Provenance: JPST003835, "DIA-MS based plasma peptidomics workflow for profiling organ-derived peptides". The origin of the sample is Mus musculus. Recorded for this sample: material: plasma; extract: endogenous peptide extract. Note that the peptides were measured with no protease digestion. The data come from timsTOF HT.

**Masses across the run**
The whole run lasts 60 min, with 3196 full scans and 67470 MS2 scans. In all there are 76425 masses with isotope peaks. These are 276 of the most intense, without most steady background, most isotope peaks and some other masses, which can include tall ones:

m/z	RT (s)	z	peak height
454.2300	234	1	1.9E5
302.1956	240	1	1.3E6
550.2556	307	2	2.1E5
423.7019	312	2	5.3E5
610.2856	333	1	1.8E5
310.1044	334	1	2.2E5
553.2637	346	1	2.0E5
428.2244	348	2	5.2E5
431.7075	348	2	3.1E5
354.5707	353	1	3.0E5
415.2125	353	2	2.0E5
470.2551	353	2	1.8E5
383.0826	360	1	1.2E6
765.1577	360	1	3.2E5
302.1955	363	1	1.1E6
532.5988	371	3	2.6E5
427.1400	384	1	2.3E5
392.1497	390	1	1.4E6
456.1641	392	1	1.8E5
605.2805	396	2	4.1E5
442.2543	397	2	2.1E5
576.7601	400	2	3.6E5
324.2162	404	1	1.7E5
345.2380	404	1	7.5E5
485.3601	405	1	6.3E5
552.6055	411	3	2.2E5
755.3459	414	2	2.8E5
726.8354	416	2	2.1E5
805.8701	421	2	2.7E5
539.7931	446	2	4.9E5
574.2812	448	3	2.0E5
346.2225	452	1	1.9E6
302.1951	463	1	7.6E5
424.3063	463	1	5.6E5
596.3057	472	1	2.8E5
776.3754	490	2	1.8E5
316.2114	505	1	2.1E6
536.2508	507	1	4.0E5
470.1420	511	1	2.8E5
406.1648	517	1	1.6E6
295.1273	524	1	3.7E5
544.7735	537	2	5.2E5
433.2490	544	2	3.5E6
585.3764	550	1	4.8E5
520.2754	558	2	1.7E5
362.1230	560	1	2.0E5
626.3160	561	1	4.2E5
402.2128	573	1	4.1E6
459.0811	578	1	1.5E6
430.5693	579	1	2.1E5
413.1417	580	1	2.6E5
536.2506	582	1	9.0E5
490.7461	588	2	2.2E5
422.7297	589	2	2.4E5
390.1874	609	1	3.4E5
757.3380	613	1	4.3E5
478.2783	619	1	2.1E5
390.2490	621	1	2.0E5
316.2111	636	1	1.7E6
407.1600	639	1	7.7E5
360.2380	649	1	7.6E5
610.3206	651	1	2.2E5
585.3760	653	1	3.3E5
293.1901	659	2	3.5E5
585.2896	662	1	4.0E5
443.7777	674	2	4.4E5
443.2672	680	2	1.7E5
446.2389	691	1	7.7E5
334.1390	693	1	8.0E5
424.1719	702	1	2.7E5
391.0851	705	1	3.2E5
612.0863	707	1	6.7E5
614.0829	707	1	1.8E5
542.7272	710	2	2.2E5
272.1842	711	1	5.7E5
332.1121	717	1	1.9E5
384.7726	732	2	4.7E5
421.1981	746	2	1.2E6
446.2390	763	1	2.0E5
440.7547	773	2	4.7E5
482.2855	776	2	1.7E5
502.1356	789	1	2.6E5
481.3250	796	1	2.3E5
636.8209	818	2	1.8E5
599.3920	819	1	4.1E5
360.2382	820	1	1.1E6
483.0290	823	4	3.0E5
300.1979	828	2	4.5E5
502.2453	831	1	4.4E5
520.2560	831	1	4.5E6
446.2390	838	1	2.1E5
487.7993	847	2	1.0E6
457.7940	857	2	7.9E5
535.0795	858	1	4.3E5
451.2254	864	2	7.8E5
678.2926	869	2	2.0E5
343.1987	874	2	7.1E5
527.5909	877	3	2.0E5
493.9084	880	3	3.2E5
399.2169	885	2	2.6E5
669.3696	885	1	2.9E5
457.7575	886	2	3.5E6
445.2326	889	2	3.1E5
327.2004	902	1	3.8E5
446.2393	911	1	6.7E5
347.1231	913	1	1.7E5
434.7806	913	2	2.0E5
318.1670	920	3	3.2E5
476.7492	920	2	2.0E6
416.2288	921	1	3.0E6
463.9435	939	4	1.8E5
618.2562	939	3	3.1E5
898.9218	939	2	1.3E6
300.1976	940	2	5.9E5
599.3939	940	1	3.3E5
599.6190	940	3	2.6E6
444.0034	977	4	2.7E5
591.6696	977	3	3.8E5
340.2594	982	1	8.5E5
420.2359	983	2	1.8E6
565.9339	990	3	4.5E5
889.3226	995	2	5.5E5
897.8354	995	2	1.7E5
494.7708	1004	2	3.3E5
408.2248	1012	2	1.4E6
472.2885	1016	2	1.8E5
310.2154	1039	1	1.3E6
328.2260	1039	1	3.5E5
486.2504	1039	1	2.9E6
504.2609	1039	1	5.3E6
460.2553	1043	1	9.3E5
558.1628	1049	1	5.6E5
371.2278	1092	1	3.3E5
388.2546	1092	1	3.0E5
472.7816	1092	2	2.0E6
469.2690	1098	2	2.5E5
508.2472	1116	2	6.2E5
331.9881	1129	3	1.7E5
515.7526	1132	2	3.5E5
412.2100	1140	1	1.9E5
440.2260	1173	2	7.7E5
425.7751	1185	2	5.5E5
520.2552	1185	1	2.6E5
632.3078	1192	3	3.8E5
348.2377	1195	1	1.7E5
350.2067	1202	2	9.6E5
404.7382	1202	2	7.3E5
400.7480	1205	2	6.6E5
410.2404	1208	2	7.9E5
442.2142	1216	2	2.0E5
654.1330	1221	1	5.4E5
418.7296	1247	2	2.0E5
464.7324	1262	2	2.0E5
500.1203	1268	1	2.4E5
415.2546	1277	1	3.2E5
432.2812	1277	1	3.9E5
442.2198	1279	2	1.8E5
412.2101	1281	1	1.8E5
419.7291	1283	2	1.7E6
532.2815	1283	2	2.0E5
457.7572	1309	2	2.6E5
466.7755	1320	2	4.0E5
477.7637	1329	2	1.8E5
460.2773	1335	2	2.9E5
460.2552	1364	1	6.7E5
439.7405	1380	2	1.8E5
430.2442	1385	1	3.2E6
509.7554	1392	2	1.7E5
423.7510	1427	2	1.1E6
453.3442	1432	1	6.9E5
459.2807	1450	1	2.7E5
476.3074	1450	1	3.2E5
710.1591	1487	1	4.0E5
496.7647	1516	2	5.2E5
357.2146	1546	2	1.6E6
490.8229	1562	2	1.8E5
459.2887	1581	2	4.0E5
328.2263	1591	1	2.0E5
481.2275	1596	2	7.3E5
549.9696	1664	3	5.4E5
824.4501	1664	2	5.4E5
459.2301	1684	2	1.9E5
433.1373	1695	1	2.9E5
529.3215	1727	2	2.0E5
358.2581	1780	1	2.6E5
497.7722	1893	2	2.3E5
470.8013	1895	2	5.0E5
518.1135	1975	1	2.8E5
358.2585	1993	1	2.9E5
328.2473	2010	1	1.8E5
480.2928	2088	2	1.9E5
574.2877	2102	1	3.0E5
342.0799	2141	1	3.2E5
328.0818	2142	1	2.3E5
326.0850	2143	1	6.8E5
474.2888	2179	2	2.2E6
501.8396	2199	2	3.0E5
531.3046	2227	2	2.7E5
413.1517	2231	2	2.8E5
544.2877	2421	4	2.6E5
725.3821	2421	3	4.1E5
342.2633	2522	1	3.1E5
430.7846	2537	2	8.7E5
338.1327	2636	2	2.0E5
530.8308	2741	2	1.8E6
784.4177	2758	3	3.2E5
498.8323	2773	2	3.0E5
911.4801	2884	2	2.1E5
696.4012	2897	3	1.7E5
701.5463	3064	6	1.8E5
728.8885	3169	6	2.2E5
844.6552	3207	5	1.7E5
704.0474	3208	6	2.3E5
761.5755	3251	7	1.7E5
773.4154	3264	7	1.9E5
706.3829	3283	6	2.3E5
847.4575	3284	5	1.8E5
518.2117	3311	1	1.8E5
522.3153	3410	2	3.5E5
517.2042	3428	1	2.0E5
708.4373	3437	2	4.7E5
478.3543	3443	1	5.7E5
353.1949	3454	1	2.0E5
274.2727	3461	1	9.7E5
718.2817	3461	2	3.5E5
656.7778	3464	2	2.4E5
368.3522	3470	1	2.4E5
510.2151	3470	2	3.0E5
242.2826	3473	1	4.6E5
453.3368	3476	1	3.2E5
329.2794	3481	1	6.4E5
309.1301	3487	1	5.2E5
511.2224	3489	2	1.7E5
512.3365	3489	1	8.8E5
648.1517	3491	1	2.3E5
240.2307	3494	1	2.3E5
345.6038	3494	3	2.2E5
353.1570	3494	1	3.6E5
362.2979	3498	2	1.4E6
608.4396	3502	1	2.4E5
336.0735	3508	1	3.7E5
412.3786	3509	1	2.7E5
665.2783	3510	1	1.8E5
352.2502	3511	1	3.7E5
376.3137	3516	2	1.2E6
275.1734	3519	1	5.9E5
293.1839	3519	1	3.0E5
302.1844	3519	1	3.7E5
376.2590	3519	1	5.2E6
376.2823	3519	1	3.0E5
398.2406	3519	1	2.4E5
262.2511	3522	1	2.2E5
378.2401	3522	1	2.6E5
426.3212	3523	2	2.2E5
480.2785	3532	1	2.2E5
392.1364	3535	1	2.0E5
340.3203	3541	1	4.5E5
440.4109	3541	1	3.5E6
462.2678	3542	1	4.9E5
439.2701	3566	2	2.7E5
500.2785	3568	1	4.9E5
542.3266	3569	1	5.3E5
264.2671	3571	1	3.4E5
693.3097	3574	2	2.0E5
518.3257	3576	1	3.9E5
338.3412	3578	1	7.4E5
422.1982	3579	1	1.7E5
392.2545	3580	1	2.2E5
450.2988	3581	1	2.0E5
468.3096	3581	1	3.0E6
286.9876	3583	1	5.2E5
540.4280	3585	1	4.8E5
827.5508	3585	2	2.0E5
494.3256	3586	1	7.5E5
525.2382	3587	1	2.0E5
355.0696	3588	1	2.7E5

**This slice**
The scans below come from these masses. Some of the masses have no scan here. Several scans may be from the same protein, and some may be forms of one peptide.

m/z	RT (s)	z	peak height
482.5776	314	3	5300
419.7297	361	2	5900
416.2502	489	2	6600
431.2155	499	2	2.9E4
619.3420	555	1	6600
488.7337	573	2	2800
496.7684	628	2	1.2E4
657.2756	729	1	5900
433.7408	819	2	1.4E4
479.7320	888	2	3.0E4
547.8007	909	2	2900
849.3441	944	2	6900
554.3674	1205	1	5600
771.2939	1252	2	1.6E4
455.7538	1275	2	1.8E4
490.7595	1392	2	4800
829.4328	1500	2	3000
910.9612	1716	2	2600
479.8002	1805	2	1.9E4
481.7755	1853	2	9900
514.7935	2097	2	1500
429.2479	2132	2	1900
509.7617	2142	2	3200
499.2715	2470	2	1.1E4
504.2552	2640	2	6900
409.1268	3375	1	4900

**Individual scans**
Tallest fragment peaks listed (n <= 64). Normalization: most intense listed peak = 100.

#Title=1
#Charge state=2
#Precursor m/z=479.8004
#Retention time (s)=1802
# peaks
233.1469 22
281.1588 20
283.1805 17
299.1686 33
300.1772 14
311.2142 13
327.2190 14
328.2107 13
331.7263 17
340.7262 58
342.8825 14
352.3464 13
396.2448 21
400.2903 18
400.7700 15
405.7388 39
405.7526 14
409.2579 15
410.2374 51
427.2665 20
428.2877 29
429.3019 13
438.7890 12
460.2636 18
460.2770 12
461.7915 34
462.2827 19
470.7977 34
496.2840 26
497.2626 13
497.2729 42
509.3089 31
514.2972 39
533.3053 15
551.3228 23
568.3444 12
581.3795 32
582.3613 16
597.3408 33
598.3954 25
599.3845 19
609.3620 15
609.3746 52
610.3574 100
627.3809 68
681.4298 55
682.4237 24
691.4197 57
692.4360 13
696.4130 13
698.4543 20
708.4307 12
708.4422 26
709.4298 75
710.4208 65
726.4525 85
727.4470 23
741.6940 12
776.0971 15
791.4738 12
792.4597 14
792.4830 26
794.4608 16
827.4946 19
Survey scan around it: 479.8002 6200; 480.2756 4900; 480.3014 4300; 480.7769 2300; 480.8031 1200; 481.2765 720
Rank 1: QGIKSIVTL, probable, 95%
Source protein: HEAT repeat-containing protein 5B (Heatr5b, Q8C547)
Peak labels: 233.1469 is y2, 281.1588 is b3-H2O, 299.1686 is b3, 405.7388 is b8-NH3²⁺, 409.2579 is b4-H2O, 410.2374 is b4-NH3, 427.2665 is b4, 428.2877 is internal KSIV, 470.7977 is prec-H2O²⁺, 496.2840 is b5-H2O, 497.2729 is b5-NH3, 514.2972 is b5, 599.3845 is a6, 609.3746 is b6-H2O, 610.3574 is b6-NH3, 627.3809 is b6, 698.4543 is a7, 708.4422 is b7-H2O, 709.4298 is b7-NH3, 726.4525 is b7, 827.4946 is b8

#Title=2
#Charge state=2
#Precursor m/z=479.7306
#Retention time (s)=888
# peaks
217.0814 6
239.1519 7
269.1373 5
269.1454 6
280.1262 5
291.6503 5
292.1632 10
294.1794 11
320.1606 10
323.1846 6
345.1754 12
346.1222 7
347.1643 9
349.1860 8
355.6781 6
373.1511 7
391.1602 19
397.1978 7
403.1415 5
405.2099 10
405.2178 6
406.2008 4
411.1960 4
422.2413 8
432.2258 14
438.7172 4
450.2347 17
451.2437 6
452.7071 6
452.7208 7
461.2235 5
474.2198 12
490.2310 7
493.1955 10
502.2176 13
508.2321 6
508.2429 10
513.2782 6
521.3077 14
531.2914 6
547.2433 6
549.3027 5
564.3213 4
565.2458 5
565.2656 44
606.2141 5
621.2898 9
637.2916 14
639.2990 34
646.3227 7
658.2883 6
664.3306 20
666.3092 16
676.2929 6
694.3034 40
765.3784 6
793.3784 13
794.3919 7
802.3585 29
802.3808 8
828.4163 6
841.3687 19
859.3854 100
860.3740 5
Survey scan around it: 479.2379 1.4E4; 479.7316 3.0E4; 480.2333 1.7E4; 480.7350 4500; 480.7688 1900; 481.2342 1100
Rank 1: VGYKTDEF, confident, 99%
Source protein: Non-selective voltage-gated ion channel VDAC1 (Vdac1, Q60932)
Peak labels: 292.1632 is a3, 320.1606 is b3, 345.1754 is internal KTD, 346.1222 is internal TDE, 349.1860 is internal GYK, 450.2347 is internal GYKT, 474.2198 is internal KTDE, 493.1955 is y4-H2O, 508.2429 is internal YKTD, 521.3077 is a5, 531.2914 is b5-H2O, 549.3027 is b5, 621.2898 is y5-H2O, 639.2990 is y5, 646.3227 is b6-H2O, 664.3306 is b6, 765.3784 is a7, 793.3784 is b7, 802.3585 is y6, 841.3687 is y7-H2O, 859.3854 is y7

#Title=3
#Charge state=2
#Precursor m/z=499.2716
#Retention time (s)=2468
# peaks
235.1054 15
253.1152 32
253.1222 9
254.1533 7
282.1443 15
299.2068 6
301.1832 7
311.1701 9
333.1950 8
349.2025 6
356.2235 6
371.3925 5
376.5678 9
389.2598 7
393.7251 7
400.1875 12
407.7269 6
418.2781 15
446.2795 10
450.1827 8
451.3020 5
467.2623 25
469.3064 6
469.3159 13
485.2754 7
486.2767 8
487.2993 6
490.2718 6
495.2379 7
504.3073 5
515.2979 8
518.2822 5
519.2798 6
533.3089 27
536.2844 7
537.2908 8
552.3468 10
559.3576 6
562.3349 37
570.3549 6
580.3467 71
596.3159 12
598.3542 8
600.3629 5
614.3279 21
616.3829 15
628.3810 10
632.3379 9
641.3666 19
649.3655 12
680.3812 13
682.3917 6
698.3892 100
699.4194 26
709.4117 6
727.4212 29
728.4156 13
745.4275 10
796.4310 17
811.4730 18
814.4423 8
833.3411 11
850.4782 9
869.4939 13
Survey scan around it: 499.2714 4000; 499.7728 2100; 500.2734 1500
Rank 1: EGLGKLFSF, confident, 99%
Source protein: TM2 domain-containing protein 3 (Tm2d3, Q8BJ83)
Peak labels: 235.1054 is y2-H2O, 253.1152 is y2, 282.1443 is b3-H2O, 299.2068 is internal LGK, 400.1875 is y3, 407.7269 is b8-H2O²⁺, 446.2795 is internal GKLF, 467.2623 is b5-H2O, 485.2754 is b5, 490.2718 is prec-H2O²⁺, 580.3467 is b6-H2O, 598.3542 is b6, 641.3666 is y5, 680.3812 is y6-H2O, 698.3892 is y6, 727.4212 is b7-H2O, 745.4275 is b7, 811.4730 is y7, 814.4423 is b8-H2O, 850.4782 is y8-H2O

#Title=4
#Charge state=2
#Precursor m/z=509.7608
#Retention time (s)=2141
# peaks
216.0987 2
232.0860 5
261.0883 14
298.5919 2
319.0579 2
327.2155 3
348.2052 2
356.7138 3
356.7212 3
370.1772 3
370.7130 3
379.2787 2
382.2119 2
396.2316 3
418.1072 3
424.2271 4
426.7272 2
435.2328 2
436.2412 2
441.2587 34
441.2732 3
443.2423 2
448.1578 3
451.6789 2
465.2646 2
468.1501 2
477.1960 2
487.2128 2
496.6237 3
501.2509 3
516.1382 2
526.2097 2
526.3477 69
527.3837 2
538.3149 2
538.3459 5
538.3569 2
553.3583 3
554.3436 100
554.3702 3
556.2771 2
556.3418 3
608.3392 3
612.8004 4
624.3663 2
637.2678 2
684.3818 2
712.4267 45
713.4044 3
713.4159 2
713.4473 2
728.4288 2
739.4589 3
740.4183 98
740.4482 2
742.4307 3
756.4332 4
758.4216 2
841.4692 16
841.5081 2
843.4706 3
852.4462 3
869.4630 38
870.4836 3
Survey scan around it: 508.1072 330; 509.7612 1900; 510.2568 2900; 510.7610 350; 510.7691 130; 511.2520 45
Rank 1: RGLNLWEM, probable, 90%
Source protein: N-acetylglucosamine-1-phosphodiester alpha-N-acetylglucosaminidase (Nagpa, Q8BJ48)
Peak labels: 261.0883 is y2-H2O, 327.2155 is b3, 370.7130 is b6²⁺, 424.2271 is b4-NH3, 426.7272 is b7-NH3²⁺, 435.2328 is b7²⁺, 441.2587 is b4, 501.2509 is prec-NH3²⁺, 526.3477 is a5, 554.3436 is b5, 712.4267 is a6, 740.4183 is b6, 841.4692 is a7, 852.4462 is b7-NH3, 869.4630 is b7

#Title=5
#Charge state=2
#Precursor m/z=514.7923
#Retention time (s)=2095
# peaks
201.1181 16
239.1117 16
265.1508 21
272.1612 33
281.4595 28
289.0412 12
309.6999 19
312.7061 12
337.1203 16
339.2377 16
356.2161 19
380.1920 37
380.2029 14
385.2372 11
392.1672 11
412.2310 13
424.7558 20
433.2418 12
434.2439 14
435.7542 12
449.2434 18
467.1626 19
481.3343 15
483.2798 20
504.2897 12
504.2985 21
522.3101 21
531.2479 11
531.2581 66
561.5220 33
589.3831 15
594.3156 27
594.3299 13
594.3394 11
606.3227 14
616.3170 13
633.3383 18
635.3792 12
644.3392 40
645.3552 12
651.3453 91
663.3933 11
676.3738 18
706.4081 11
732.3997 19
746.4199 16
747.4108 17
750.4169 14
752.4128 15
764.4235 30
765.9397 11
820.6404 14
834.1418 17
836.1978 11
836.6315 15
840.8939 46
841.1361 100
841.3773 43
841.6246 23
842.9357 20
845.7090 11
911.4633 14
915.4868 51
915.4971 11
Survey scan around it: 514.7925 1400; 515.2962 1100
Rank 1: IGTILHEVF, confident, 99%
Source protein: DNA replication ATP-dependent helicase/nuclease DNA2 (Dna2, Q6ZQJ5)
Peak labels: 265.1508 is y2, 272.1612 is b3, 385.2372 is b4, 449.2434 is y8-H2O²⁺, 531.2581 is y4, 635.3792 is b6, 644.3392 is y5, 746.4199 is b7-H2O, 764.4235 is b7, 915.4971 is y8

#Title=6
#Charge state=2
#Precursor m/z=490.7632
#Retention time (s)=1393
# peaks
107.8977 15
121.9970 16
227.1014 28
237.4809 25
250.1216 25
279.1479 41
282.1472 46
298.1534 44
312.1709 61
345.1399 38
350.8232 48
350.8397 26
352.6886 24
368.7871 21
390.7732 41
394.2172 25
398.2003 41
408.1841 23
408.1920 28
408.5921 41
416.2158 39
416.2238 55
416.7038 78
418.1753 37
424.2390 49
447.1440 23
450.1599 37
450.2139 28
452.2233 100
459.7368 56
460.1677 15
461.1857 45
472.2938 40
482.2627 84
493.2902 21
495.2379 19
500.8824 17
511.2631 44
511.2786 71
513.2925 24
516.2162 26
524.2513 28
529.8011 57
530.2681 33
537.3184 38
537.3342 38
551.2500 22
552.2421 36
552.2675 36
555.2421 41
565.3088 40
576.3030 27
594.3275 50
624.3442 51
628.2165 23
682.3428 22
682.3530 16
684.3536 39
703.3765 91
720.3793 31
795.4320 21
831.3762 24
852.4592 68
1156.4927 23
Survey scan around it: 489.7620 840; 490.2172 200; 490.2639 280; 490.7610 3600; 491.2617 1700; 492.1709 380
Rank 1: QGLGNLHEL, confident, 99%
Source protein: Insulin-like growth factor-binding protein complex acid labile subunit (Igfals, P70389)
Peak labels: 282.1472 is b3-NH3, 398.2003 is y3, 416.2158 is b8-H2O²⁺, 416.7038 is b8-NH3²⁺, 452.2233 is b5-H2O, 511.2786 is y4, 565.3088 is b6-H2O, 682.3530 is y6, 720.3793 is b7, 795.4320 is y7, 852.4592 is y8

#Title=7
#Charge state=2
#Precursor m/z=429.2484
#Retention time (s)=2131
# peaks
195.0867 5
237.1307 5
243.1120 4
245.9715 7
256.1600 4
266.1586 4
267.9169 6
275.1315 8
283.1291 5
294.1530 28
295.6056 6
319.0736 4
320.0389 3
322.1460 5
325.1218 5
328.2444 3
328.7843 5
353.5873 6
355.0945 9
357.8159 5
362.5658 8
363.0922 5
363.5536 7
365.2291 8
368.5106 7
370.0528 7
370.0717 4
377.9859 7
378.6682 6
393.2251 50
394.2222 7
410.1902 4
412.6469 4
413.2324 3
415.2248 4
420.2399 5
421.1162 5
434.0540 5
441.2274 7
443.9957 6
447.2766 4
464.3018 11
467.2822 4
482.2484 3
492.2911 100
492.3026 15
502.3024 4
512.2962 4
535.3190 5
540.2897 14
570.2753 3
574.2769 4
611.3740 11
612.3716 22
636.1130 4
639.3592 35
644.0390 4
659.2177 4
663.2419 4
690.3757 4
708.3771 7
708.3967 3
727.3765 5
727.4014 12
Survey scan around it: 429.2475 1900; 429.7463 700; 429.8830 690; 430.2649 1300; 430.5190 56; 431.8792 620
Rank 1: HGVVVFSL, probable, 95%
Source protein: UDP-glucuronosyltransferase 2A3 (Ugt2a3, Q8BWQ1) (or a close relative)
Peak labels: 195.0867 is b2, 266.1586 is a3, 294.1530 is b3, 365.2291 is a4, 393.2251 is b4, 420.2399 is prec-H2O²⁺, 492.2911 is b5, 639.3592 is b6, 708.3771 is b7-H2O

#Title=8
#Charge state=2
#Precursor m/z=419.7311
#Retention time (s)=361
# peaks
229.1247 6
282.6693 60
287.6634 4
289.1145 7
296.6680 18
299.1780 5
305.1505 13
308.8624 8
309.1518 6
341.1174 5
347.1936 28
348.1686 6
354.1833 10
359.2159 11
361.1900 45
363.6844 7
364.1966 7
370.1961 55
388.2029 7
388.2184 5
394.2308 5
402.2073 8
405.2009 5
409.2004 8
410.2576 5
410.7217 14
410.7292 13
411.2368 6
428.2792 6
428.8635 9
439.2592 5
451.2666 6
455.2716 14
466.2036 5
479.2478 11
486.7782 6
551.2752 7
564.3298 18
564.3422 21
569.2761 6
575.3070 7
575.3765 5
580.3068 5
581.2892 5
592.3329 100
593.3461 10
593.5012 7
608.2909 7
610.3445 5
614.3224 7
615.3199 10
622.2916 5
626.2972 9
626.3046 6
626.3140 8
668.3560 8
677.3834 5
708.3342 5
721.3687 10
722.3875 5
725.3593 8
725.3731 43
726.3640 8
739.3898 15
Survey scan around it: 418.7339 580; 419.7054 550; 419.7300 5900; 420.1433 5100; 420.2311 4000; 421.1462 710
Rank 1: LGARGHEV, probable, 95%
Source protein: UDP-glucuronosyltransferase 2A3 (Ugt2a3, Q8BWQ1)
Peak labels: 287.6634 is b6-H2O²⁺, 296.6680 is b6²⁺, 354.1833 is y7-H2O²⁺, 361.1900 is b7²⁺, 410.7217 is prec-H2O²⁺, 455.2716 is b5, 575.3070 is b6-NH3, 592.3329 is b6, 668.3560 is y6, 708.3342 is y7-NH3, 721.3687 is b7, 725.3731 is y7

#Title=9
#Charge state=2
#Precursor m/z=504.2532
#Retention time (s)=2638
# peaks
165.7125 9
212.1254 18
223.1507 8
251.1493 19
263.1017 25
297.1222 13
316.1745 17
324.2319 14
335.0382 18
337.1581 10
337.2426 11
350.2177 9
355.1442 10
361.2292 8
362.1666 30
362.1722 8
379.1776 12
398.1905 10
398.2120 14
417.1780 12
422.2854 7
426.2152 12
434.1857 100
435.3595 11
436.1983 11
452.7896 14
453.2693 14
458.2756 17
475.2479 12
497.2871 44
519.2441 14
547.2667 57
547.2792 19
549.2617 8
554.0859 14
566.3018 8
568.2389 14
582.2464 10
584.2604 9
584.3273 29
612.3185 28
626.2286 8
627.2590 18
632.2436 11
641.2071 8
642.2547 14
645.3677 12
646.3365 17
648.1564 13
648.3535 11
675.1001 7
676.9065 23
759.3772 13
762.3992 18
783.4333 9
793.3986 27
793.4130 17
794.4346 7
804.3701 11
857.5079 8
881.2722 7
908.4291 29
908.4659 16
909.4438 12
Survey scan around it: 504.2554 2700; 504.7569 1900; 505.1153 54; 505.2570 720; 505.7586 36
Rank 1: VDFVIHFM, confident, 99%
Source protein: Actin-related protein 2/3 complex subunit 4 (Arpc4, P59999)
Peak labels: 297.1222 is y2, 350.2177 is internal VIH, 362.1722 is b3, 434.1857 is y3, 497.2871 is internal FVIH, 547.2667 is y4, 646.3365 is y5, 793.4130 is y6, 908.4291 is y7

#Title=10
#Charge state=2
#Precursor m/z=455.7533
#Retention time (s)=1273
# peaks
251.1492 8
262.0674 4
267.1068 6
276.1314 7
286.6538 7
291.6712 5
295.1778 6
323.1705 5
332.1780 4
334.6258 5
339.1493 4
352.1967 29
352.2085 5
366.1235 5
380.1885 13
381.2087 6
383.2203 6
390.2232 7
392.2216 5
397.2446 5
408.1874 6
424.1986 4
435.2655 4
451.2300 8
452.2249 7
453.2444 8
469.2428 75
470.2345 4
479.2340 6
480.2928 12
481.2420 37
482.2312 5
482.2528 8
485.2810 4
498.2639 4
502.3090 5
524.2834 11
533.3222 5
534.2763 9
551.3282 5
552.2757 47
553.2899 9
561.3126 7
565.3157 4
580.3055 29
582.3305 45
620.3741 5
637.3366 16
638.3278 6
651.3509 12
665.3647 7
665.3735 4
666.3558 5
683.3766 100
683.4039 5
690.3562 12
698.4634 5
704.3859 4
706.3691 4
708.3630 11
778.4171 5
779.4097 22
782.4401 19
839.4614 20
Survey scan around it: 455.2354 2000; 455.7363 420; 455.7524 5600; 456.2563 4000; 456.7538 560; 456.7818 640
Rank 1: AGVTLHEAL, confident, 99%
Source protein: Transketolase-like protein 1 (Tktl1, Q99MX0) (or a close relative)
Peak labels: 251.1492 is internal LH, 291.6712 is y5²⁺, 332.1780 is y3, 352.1967 is internal TLH, 451.2300 is y4-H2O, 469.2428 is y4, 481.2420 is internal TLHE, 561.3126 is b6-H2O, 582.3305 is y5, 665.3647 is y6-H2O, 683.3766 is y6, 690.3562 is b7-H2O, 708.3630 is b7, 779.4097 is b8, 782.4401 is y7, 839.4614 is y8

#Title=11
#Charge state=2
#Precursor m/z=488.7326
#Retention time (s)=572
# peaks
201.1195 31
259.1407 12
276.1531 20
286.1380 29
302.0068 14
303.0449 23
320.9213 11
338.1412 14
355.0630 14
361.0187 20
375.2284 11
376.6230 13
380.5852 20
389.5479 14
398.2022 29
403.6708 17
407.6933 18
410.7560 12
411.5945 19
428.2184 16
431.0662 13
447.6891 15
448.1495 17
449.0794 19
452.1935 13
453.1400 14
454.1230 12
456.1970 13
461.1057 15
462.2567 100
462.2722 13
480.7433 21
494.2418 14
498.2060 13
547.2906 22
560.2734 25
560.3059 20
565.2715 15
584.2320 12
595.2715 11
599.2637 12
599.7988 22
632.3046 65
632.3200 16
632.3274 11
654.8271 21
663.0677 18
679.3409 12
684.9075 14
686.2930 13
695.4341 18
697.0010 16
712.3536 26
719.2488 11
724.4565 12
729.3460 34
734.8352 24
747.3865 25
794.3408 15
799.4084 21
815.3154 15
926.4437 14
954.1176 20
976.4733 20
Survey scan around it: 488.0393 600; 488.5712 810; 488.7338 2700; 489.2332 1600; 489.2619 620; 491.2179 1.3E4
Rank 1: DGGGDISVKE, probable, 90%
Source protein: Troponin C, skeletal muscle (Tnnc2, P20801)
Peak labels: 276.1531 is y2, 375.2284 is y3, 462.2567 is y4, 584.2320 is b7-H2O, 747.3865 is y7

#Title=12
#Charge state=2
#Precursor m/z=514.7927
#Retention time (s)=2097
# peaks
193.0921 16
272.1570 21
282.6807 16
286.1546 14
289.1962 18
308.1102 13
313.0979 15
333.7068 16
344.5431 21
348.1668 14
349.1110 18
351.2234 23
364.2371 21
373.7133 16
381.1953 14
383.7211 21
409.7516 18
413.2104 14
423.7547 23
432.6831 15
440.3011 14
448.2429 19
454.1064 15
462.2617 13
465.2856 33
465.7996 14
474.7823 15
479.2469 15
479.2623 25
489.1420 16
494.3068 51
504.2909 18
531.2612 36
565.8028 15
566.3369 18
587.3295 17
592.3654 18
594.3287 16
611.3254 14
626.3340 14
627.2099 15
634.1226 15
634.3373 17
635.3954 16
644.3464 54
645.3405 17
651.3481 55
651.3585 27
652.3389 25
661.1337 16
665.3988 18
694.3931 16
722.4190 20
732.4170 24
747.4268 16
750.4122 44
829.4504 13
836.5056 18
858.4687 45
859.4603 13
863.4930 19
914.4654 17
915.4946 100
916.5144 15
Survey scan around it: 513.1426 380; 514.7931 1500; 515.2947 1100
Same precursor as scan 5 and at about the same time. Recurring here: that scan's b3, y4, y5 and y8.
Rank 1: IGTILHEVF, confident, 99%
Source protein: DNA replication ATP-dependent helicase/nuclease DNA2 (Dna2, Q6ZQJ5)
Peak labels: 272.1570 is b3, 364.2371 is internal ILH, 373.7133 is b7-H2O²⁺, 465.2856 is internal TILH, 479.2623 is internal LHEV, 531.2612 is y4, 626.3340 is y5-H2O, 635.3954 is b6, 644.3464 is y5, 858.4687 is y7, 863.4930 is b8, 915.4946 is y8

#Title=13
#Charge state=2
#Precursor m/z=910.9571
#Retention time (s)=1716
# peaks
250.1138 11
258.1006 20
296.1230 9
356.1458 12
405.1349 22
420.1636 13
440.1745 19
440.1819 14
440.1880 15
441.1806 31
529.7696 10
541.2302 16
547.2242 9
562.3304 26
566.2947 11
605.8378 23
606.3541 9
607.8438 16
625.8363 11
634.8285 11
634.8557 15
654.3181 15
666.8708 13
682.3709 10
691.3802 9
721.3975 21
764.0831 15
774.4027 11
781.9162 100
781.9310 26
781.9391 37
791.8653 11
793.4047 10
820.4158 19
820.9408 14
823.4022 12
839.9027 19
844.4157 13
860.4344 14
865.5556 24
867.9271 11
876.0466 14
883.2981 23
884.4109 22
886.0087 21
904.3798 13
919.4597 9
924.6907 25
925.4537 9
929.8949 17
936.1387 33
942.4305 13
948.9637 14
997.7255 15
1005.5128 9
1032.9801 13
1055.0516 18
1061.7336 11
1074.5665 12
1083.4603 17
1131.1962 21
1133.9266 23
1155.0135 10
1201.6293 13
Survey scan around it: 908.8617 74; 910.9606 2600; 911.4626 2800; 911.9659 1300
Rank 1: EEPPSLRPAPPPISGGGY, probable, 90%
Source protein: Fibrinogen beta chain (Fgb, Q8K0E8)
Peak labels: 296.1230 is y3, 356.1458 is b3, 440.1745 is y5, 625.8363 is b12-H2O²⁺, 634.8285 is b12²⁺, 682.3709 is b13-H2O²⁺, 691.3802 is b13²⁺, 781.9162 is y16²⁺, 820.4158 is b17²⁺, 844.4157 is y9, 1074.5665 is b10

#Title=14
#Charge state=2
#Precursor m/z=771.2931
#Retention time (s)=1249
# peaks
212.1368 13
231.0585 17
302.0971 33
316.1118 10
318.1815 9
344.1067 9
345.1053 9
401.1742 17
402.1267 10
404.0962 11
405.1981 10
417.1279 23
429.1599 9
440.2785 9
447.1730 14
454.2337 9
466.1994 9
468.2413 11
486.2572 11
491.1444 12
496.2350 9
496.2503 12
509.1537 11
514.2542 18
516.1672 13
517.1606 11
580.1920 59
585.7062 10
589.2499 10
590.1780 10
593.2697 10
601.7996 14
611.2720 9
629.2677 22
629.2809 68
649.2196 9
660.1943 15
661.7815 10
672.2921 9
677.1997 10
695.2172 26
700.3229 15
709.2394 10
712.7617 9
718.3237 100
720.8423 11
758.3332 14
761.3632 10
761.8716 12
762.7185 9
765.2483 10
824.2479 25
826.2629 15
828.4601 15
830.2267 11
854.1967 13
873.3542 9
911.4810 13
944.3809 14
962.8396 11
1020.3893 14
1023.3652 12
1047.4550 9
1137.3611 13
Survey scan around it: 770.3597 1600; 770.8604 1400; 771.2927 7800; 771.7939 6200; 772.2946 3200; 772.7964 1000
Rank 1: ADDDYDEPTDSLDA, probable, 90%
Source protein: Fibrinogen beta chain (Fgb, Q8K0E8)
Peak labels: 302.0971 is b3, 405.1981 is y4, 417.1279 is b4, 509.1537 is internal DDDY, 514.2542 is internal PTDSL, 580.1920 is b5, 629.2809 is internal PTDSLD, 677.1997 is b6-H2O, 695.2172 is b6, 700.3229 is y7-H2O, 718.3237 is y7, 824.2479 is b7, 944.3809 is y9-H2O

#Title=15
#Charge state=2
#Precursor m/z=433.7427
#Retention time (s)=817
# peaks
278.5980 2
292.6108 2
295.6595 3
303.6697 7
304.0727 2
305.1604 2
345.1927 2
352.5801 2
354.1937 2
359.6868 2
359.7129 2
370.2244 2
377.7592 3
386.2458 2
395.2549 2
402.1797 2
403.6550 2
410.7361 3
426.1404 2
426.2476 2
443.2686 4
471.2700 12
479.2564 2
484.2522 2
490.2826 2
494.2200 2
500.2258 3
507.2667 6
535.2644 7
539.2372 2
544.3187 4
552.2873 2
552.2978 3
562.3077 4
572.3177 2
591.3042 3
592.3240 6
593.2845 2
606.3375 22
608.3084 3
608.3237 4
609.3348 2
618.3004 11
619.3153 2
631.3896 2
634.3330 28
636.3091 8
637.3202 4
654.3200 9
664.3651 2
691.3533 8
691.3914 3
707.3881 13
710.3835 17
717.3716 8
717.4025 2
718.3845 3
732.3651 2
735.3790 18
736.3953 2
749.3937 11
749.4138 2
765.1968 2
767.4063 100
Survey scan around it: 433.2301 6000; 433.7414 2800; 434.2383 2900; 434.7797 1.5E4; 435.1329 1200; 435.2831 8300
Rank 1: VGGRTYTI, confident, 99%
Source protein: Amine oxidase [flavin-containing] B (Maob, Q8BW75)
Peak labels: 370.2244 is b4, 471.2700 is b5, 479.2564 is y4-H2O, 606.3375 is a6, 634.3330 is b6, 707.3881 is a7, 710.3835 is y6, 717.3716 is b7-H2O, 735.3790 is b7, 749.3937 is y7-H2O, 767.4063 is y7

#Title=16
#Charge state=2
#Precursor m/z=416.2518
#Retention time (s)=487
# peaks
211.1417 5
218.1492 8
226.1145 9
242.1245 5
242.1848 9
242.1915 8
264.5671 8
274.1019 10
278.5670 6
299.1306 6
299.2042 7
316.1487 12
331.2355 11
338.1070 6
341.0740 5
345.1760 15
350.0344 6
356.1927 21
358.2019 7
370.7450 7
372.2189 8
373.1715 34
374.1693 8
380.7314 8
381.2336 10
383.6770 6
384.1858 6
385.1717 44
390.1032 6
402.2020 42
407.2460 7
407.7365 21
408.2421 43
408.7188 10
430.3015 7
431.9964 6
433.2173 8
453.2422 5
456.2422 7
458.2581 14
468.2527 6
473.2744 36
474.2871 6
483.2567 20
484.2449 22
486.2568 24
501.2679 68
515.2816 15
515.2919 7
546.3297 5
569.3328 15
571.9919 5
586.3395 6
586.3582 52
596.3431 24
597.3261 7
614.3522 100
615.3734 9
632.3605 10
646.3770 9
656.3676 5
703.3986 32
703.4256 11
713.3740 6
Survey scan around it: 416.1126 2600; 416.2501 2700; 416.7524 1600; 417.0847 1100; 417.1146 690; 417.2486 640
Rank 1: KGTDVLKA, confident, 98%
Source protein: 2-Hydroxyacid oxidase 1 (Hao1, Q9WU19)
Peak labels: 218.1492 is y2, 242.1848 is internal LK, 274.1019 is internal GTD, 316.1487 is internal TDV, 331.2355 is y3, 373.1715 is internal GTDV, 384.1858 is b4-H2O, 385.1717 is b4-NH3, 402.2020 is b4, 407.2460 is prec-H2O²⁺, 407.7365 is prec-NH3²⁺, 430.3015 is y4, 473.2744 is a5, 483.2567 is b5-H2O, 484.2449 is b5-NH3, 501.2679 is b5, 586.3582 is a6, 596.3431 is b6-H2O, 597.3261 is b6-NH3, 614.3522 is b6, 646.3770 is y6, 703.3986 is y7

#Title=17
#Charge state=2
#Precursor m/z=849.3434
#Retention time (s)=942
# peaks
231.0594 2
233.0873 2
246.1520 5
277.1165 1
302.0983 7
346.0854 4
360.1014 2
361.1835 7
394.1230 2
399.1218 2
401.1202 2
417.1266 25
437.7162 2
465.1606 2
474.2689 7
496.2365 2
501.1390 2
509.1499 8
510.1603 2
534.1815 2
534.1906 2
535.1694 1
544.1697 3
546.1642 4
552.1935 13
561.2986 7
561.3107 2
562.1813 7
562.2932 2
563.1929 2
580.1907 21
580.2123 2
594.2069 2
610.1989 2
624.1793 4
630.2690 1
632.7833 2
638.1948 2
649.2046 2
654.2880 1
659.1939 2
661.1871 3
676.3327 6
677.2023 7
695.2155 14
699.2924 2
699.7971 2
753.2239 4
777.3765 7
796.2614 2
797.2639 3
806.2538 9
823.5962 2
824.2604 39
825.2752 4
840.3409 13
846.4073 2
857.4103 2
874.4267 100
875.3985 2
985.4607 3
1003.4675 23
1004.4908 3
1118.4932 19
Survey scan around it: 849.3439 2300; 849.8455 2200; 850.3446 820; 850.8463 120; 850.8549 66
Against scan 14, the neutral mass is about 156.10 Da heavier. Recurring here: that scan's b3, b4, b5, b6 and b7. Moved by the same mass: scan 14's y4 to 561.2986 (y5 here), y7 to 874.4267 (y8 here).
Rank 1: ADDDYDEPTDSLDAR, confident, 99%
Source protein: Fibrinogen beta chain (Fgb, Q8K0E8)
Peak labels: 231.0594 is internal DD, 246.1520 is y2, 302.0983 is b3, 346.0854 is internal DDD, 361.1835 is y3, 394.1230 is internal DDY, 399.1218 is b4-H2O, 417.1266 is b4, 437.7162 is y8²⁺, 474.2689 is y4, 509.1499 is internal DDDY, 552.1935 is a5, 561.2986 is y5, 562.1813 is b5-H2O, 580.1907 is b5, 676.3327 is y6, 677.2023 is b6-H2O, 695.2155 is b6, 777.3765 is y7, 796.2614 is a7, 806.2538 is b7-H2O, 824.2604 is b7, 840.3409 is prec-H2O²⁺, 857.4103 is y8-NH3, 874.4267 is y8, 985.4607 is y9-H2O, 1003.4675 is y9, 1118.4932 is y10

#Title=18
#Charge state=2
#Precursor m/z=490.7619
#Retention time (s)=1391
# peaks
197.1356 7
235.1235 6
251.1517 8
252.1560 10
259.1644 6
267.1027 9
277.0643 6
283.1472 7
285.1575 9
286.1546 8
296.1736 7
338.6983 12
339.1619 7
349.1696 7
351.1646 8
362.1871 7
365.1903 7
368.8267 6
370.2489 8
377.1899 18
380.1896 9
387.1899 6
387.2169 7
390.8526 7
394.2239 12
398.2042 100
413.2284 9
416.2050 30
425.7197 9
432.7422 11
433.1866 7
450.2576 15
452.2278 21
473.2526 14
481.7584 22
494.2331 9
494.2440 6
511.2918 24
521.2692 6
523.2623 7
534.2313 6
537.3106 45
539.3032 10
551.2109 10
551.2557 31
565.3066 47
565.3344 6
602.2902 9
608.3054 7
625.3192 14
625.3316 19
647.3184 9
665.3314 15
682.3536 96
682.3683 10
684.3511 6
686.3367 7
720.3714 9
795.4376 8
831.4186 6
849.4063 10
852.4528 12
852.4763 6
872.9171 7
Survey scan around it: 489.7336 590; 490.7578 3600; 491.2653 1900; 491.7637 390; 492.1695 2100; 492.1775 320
The same precursor as scan 6 and at about the same time. The peaks in common include scan 6's b7, y3, y4, y6, y7 and y8.
Rank 1: QGLGNLHEL, confident, 99%
Source protein: Insulin-like growth factor-binding protein complex acid labile subunit (Igfals, P70389)
Peak labels: 251.1517 is internal LH, 285.1575 is internal LGN, 339.1619 is b4-NH3, 380.1896 is y3-H2O, 398.2042 is y3, 416.2050 is b8-H2O²⁺, 452.2278 is b5-H2O, 481.7584 is prec-H2O²⁺, 494.2331 is internal NLHE, 511.2918 is y4, 565.3066 is b6-H2O, 608.3054 is y5-NH3, 625.3316 is y5, 665.3314 is y6-NH3, 682.3536 is y6, 720.3714 is b7, 795.4376 is y7, 831.4186 is b8-H2O, 849.4063 is b8, 852.4528 is y8

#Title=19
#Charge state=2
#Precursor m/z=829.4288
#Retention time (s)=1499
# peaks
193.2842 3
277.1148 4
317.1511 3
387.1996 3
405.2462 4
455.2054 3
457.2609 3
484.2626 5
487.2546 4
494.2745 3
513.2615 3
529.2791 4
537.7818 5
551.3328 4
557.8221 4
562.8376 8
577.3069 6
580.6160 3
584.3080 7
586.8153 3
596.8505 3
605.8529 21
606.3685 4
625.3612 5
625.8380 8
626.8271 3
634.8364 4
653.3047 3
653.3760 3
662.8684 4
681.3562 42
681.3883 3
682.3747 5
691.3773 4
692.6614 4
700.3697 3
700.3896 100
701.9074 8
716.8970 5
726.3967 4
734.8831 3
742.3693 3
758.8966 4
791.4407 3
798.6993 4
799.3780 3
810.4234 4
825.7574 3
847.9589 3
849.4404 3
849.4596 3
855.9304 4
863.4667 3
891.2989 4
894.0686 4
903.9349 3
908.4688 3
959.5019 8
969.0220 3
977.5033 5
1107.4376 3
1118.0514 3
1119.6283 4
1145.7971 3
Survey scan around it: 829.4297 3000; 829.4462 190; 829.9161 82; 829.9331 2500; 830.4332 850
Compared with scan 13, this peptide measures about 163.06 Da lighter. Recurring here: that scan's b12²⁺ and b13²⁺. Shifted by that mass, divided by the ion's charge: scan 13's y5 to 277.1148 (y4 here), y9 to 681.3562 (y8 here), y16²⁺ to 700.3896 (y15²⁺ here).
Rank 1: EEPPSLRPAPPPISGGG, confident, 99%
Source protein: Fibrinogen beta chain (Fgb, Q8K0E8)
Peak labels: 277.1148 is y4, 405.2462 is internal PPPI, 487.2546 is y6, 494.2745 is y11-H2O²⁺, 537.7818 is b10²⁺, 551.3328 is internal PPSLR, 577.3069 is b11-H2O²⁺, 584.3080 is y7, 625.8380 is b12-H2O²⁺, 634.8364 is b12²⁺, 653.3047 is b6, 681.3562 is y8, 682.3747 is b13-H2O²⁺, 691.3773 is b13²⁺, 700.3896 is y15²⁺, 734.8831 is b14²⁺, 849.4404 is y10, 959.5019 is b9-H2O, 977.5033 is b9

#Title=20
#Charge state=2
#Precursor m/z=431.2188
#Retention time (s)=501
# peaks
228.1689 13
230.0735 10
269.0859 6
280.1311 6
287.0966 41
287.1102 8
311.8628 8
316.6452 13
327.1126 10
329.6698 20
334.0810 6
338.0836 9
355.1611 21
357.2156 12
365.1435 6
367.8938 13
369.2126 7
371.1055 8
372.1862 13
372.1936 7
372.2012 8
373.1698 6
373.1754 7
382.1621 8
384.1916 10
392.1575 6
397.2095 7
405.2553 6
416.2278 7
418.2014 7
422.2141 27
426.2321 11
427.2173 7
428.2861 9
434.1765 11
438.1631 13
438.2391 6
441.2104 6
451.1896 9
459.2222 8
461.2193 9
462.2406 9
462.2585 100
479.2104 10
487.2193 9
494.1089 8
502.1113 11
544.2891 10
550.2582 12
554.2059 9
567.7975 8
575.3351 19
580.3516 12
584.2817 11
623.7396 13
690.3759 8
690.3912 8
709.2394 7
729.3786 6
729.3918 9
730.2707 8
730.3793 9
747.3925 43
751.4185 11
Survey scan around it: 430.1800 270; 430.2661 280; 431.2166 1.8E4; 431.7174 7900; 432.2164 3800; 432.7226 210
Rank 1: GGGDISVKE, confident, 98%
Source protein: Troponin C, skeletal muscle (Tnnc2, P20801)
Peak labels: 269.0859 is b4-H2O, 287.0966 is b4, 357.2156 is y3-H2O, 373.1754 is internal GDIS, 422.2141 is prec-H2O²⁺, 428.2861 is internal ISVK, 459.2222 is a6, 462.2585 is y4, 487.2193 is b6, 575.3351 is y5, 690.3759 is y6, 729.3786 is y7-H2O, 730.3793 is y7-NH3, 747.3925 is y7

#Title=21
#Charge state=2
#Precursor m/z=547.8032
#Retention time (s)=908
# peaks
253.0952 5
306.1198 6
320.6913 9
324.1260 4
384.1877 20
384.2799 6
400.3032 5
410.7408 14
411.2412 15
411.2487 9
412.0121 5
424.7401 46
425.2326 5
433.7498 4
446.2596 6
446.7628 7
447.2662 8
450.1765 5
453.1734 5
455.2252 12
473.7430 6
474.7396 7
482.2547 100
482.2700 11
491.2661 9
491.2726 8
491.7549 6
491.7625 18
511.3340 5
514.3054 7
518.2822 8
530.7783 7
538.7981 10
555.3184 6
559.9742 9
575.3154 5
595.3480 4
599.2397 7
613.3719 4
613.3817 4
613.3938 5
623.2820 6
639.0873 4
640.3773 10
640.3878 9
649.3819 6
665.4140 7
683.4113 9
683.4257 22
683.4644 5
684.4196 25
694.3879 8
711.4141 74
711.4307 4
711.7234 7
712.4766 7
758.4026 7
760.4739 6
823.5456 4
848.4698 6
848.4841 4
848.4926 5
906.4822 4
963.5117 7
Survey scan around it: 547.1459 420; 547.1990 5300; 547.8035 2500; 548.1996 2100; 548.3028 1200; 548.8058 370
Rank 1: RLLQEAHDL, confident, 98%
Source protein: Amyloid protein-binding protein 2 (Appbp2, Q9DAX9)
Peak labels: 253.0952 is internal HD, 320.6913 is b5²⁺, 384.1877 is y3, 424.7401 is b7²⁺, 453.1734 is internal EAHD, 455.2252 is y4, 473.7430 is b8-NH3²⁺, 482.2547 is b8²⁺, 511.3340 is b4, 538.7981 is prec-H2O²⁺, 640.3773 is b5, 694.3879 is b6-NH3, 711.4141 is b6, 848.4698 is b7

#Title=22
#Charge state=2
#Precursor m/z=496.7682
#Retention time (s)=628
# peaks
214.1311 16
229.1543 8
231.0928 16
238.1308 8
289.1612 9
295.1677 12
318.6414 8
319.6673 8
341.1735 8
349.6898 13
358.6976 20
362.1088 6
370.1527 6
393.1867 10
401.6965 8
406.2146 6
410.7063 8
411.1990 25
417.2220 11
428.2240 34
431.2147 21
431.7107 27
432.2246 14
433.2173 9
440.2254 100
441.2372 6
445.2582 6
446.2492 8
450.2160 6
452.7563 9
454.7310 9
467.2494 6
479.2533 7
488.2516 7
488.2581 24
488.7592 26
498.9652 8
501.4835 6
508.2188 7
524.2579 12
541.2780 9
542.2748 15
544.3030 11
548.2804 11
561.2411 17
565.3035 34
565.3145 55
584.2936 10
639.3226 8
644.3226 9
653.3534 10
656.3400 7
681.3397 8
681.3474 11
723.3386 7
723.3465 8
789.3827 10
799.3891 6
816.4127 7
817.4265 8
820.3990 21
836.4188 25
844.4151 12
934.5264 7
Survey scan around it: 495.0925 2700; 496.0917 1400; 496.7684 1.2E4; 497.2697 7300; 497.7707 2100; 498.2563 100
Rank 1: RGVDNRYL, confident, 98%
Source protein: DNA replication ATP-dependent helicase/nuclease DNA2 (Dna2, Q6ZQJ5)
Peak labels: 214.1311 is b2, 295.1677 is y2, 341.1735 is b6-NH3²⁺, 349.6898 is b6²⁺, 411.1990 is b4-NH3, 428.2240 is b4, 431.2147 is b7²⁺, 488.2516 is prec-NH3²⁺, 524.2579 is b5-H2O, 542.2748 is b5, 548.2804 is y4-NH3, 565.3145 is y4, 681.3397 is b6-NH3, 836.4188 is y7, 844.4151 is b7-NH3

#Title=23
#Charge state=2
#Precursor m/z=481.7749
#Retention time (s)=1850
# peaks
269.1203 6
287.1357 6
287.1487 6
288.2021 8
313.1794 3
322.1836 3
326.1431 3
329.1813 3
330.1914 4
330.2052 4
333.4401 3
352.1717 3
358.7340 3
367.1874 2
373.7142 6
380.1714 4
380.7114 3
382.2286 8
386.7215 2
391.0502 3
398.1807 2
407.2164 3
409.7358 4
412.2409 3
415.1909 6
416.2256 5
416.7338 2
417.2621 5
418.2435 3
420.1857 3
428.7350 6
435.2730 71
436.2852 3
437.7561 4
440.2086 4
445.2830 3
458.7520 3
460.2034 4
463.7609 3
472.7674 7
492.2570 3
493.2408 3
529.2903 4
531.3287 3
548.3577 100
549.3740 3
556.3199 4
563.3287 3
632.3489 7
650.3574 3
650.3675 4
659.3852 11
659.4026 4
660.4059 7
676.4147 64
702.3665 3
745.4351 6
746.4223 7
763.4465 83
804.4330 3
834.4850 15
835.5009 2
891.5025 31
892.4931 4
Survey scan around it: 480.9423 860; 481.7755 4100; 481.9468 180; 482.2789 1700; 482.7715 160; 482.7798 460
Rank 1: AGASQLFRI, confident, 99%
Source protein: Mitochondrial pyruvate carrier 2 (Mpc2, Q9D023)
Peak labels: 269.1203 is b4-H2O, 287.1357 is b4, 288.2021 is y2, 329.1813 is internal SQL, 330.1914 is y5-NH3²⁺, 373.7142 is y6-NH3²⁺, 382.2286 is y6²⁺, 407.2164 is b8-H2O²⁺, 415.1909 is b5, 416.2256 is b8²⁺, 417.2621 is y3-H2O, 418.2435 is y3-NH3, 435.2730 is y3, 472.7674 is prec-H2O²⁺, 531.3287 is y4-NH3, 548.3577 is y4, 659.3852 is y5-NH3, 676.4147 is y5, 745.4351 is y6-H2O, 746.4223 is y6-NH3, 763.4465 is y6, 834.4850 is y7, 891.5025 is y8

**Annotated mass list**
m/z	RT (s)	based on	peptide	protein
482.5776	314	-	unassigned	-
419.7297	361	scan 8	LGARGHEV	Ugt2a3
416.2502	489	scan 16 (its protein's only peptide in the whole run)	KGTDVLKA	Hao1 (rests on one peptide)
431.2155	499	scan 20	GGGDISVKE	Tnnc2
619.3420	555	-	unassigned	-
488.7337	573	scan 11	DGGGDISVKE	Tnnc2
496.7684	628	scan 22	RGVDNRYL	Dna2
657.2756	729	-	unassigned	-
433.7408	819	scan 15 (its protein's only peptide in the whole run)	VGGRTYTI	Maob (rests on one peptide)
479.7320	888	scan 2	VGYKTDEF	Vdac1
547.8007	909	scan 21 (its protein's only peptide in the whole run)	RLLQEAHDL	Appbp2 (rests on one peptide)
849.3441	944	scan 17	ADDDYDEPTDSLDAR	Fgb
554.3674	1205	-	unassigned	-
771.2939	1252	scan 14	ADDDYDEPTDSLDA	Fgb
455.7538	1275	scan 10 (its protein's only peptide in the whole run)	AGVTLHEAL	Tktl1 (or a close relative) (rests on one peptide)
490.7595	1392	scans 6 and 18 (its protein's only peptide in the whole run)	QGLGNLHEL	Igfals (rests on one peptide)
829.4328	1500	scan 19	EEPPSLRPAPPPISGGG	Fgb
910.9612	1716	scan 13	EEPPSLRPAPPPISGGGY	Fgb
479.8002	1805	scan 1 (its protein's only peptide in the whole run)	QGIKSIVTL	Heatr5b (rests on one peptide)
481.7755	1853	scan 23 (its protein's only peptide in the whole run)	AGASQLFRI	Mpc2 (rests on one peptide)
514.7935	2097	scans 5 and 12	IGTILHEVF	Dna2
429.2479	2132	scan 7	HGVVVFSL	Ugt2a3 (or a close relative)
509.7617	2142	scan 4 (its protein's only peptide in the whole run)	RGLNLWEM	Nagpa (rests on one peptide)
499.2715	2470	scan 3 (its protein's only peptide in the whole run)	EGLGKLFSF	Tm2d3 (rests on one peptide)
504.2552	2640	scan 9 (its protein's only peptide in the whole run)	VDFVIHFM	Arpc4 (rests on one peptide)
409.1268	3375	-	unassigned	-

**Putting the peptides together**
- Scans 5, 12 and 22: 2 peptides of DNA replication ATP-dependent helicase/nuclease DNA2 (Dna2, Q6ZQJ5). These scans cover residues 42-49 and 159-167 of its 1062 residues.
- Scans 7 and 8: 2 peptides of UDP-glucuronosyltransferase 2A3 (Ugt2a3, Q8BWQ1). These scans cover residues 46-53 and 302-309 of its 534 residues. 1 of the peptides could also come from a close relative.
- Scans 11 and 20: 2 peptides of Troponin C, skeletal muscle (Tnnc2, P20801). These scans cover residues 30-39 of its 160 residues.
- Scans 13, 14, 17 and 19: 4 peptides of Fibrinogen beta chain (Fgb, Q8K0E8). These scans cover residues 20-34 and 44-61 of its 481 residues.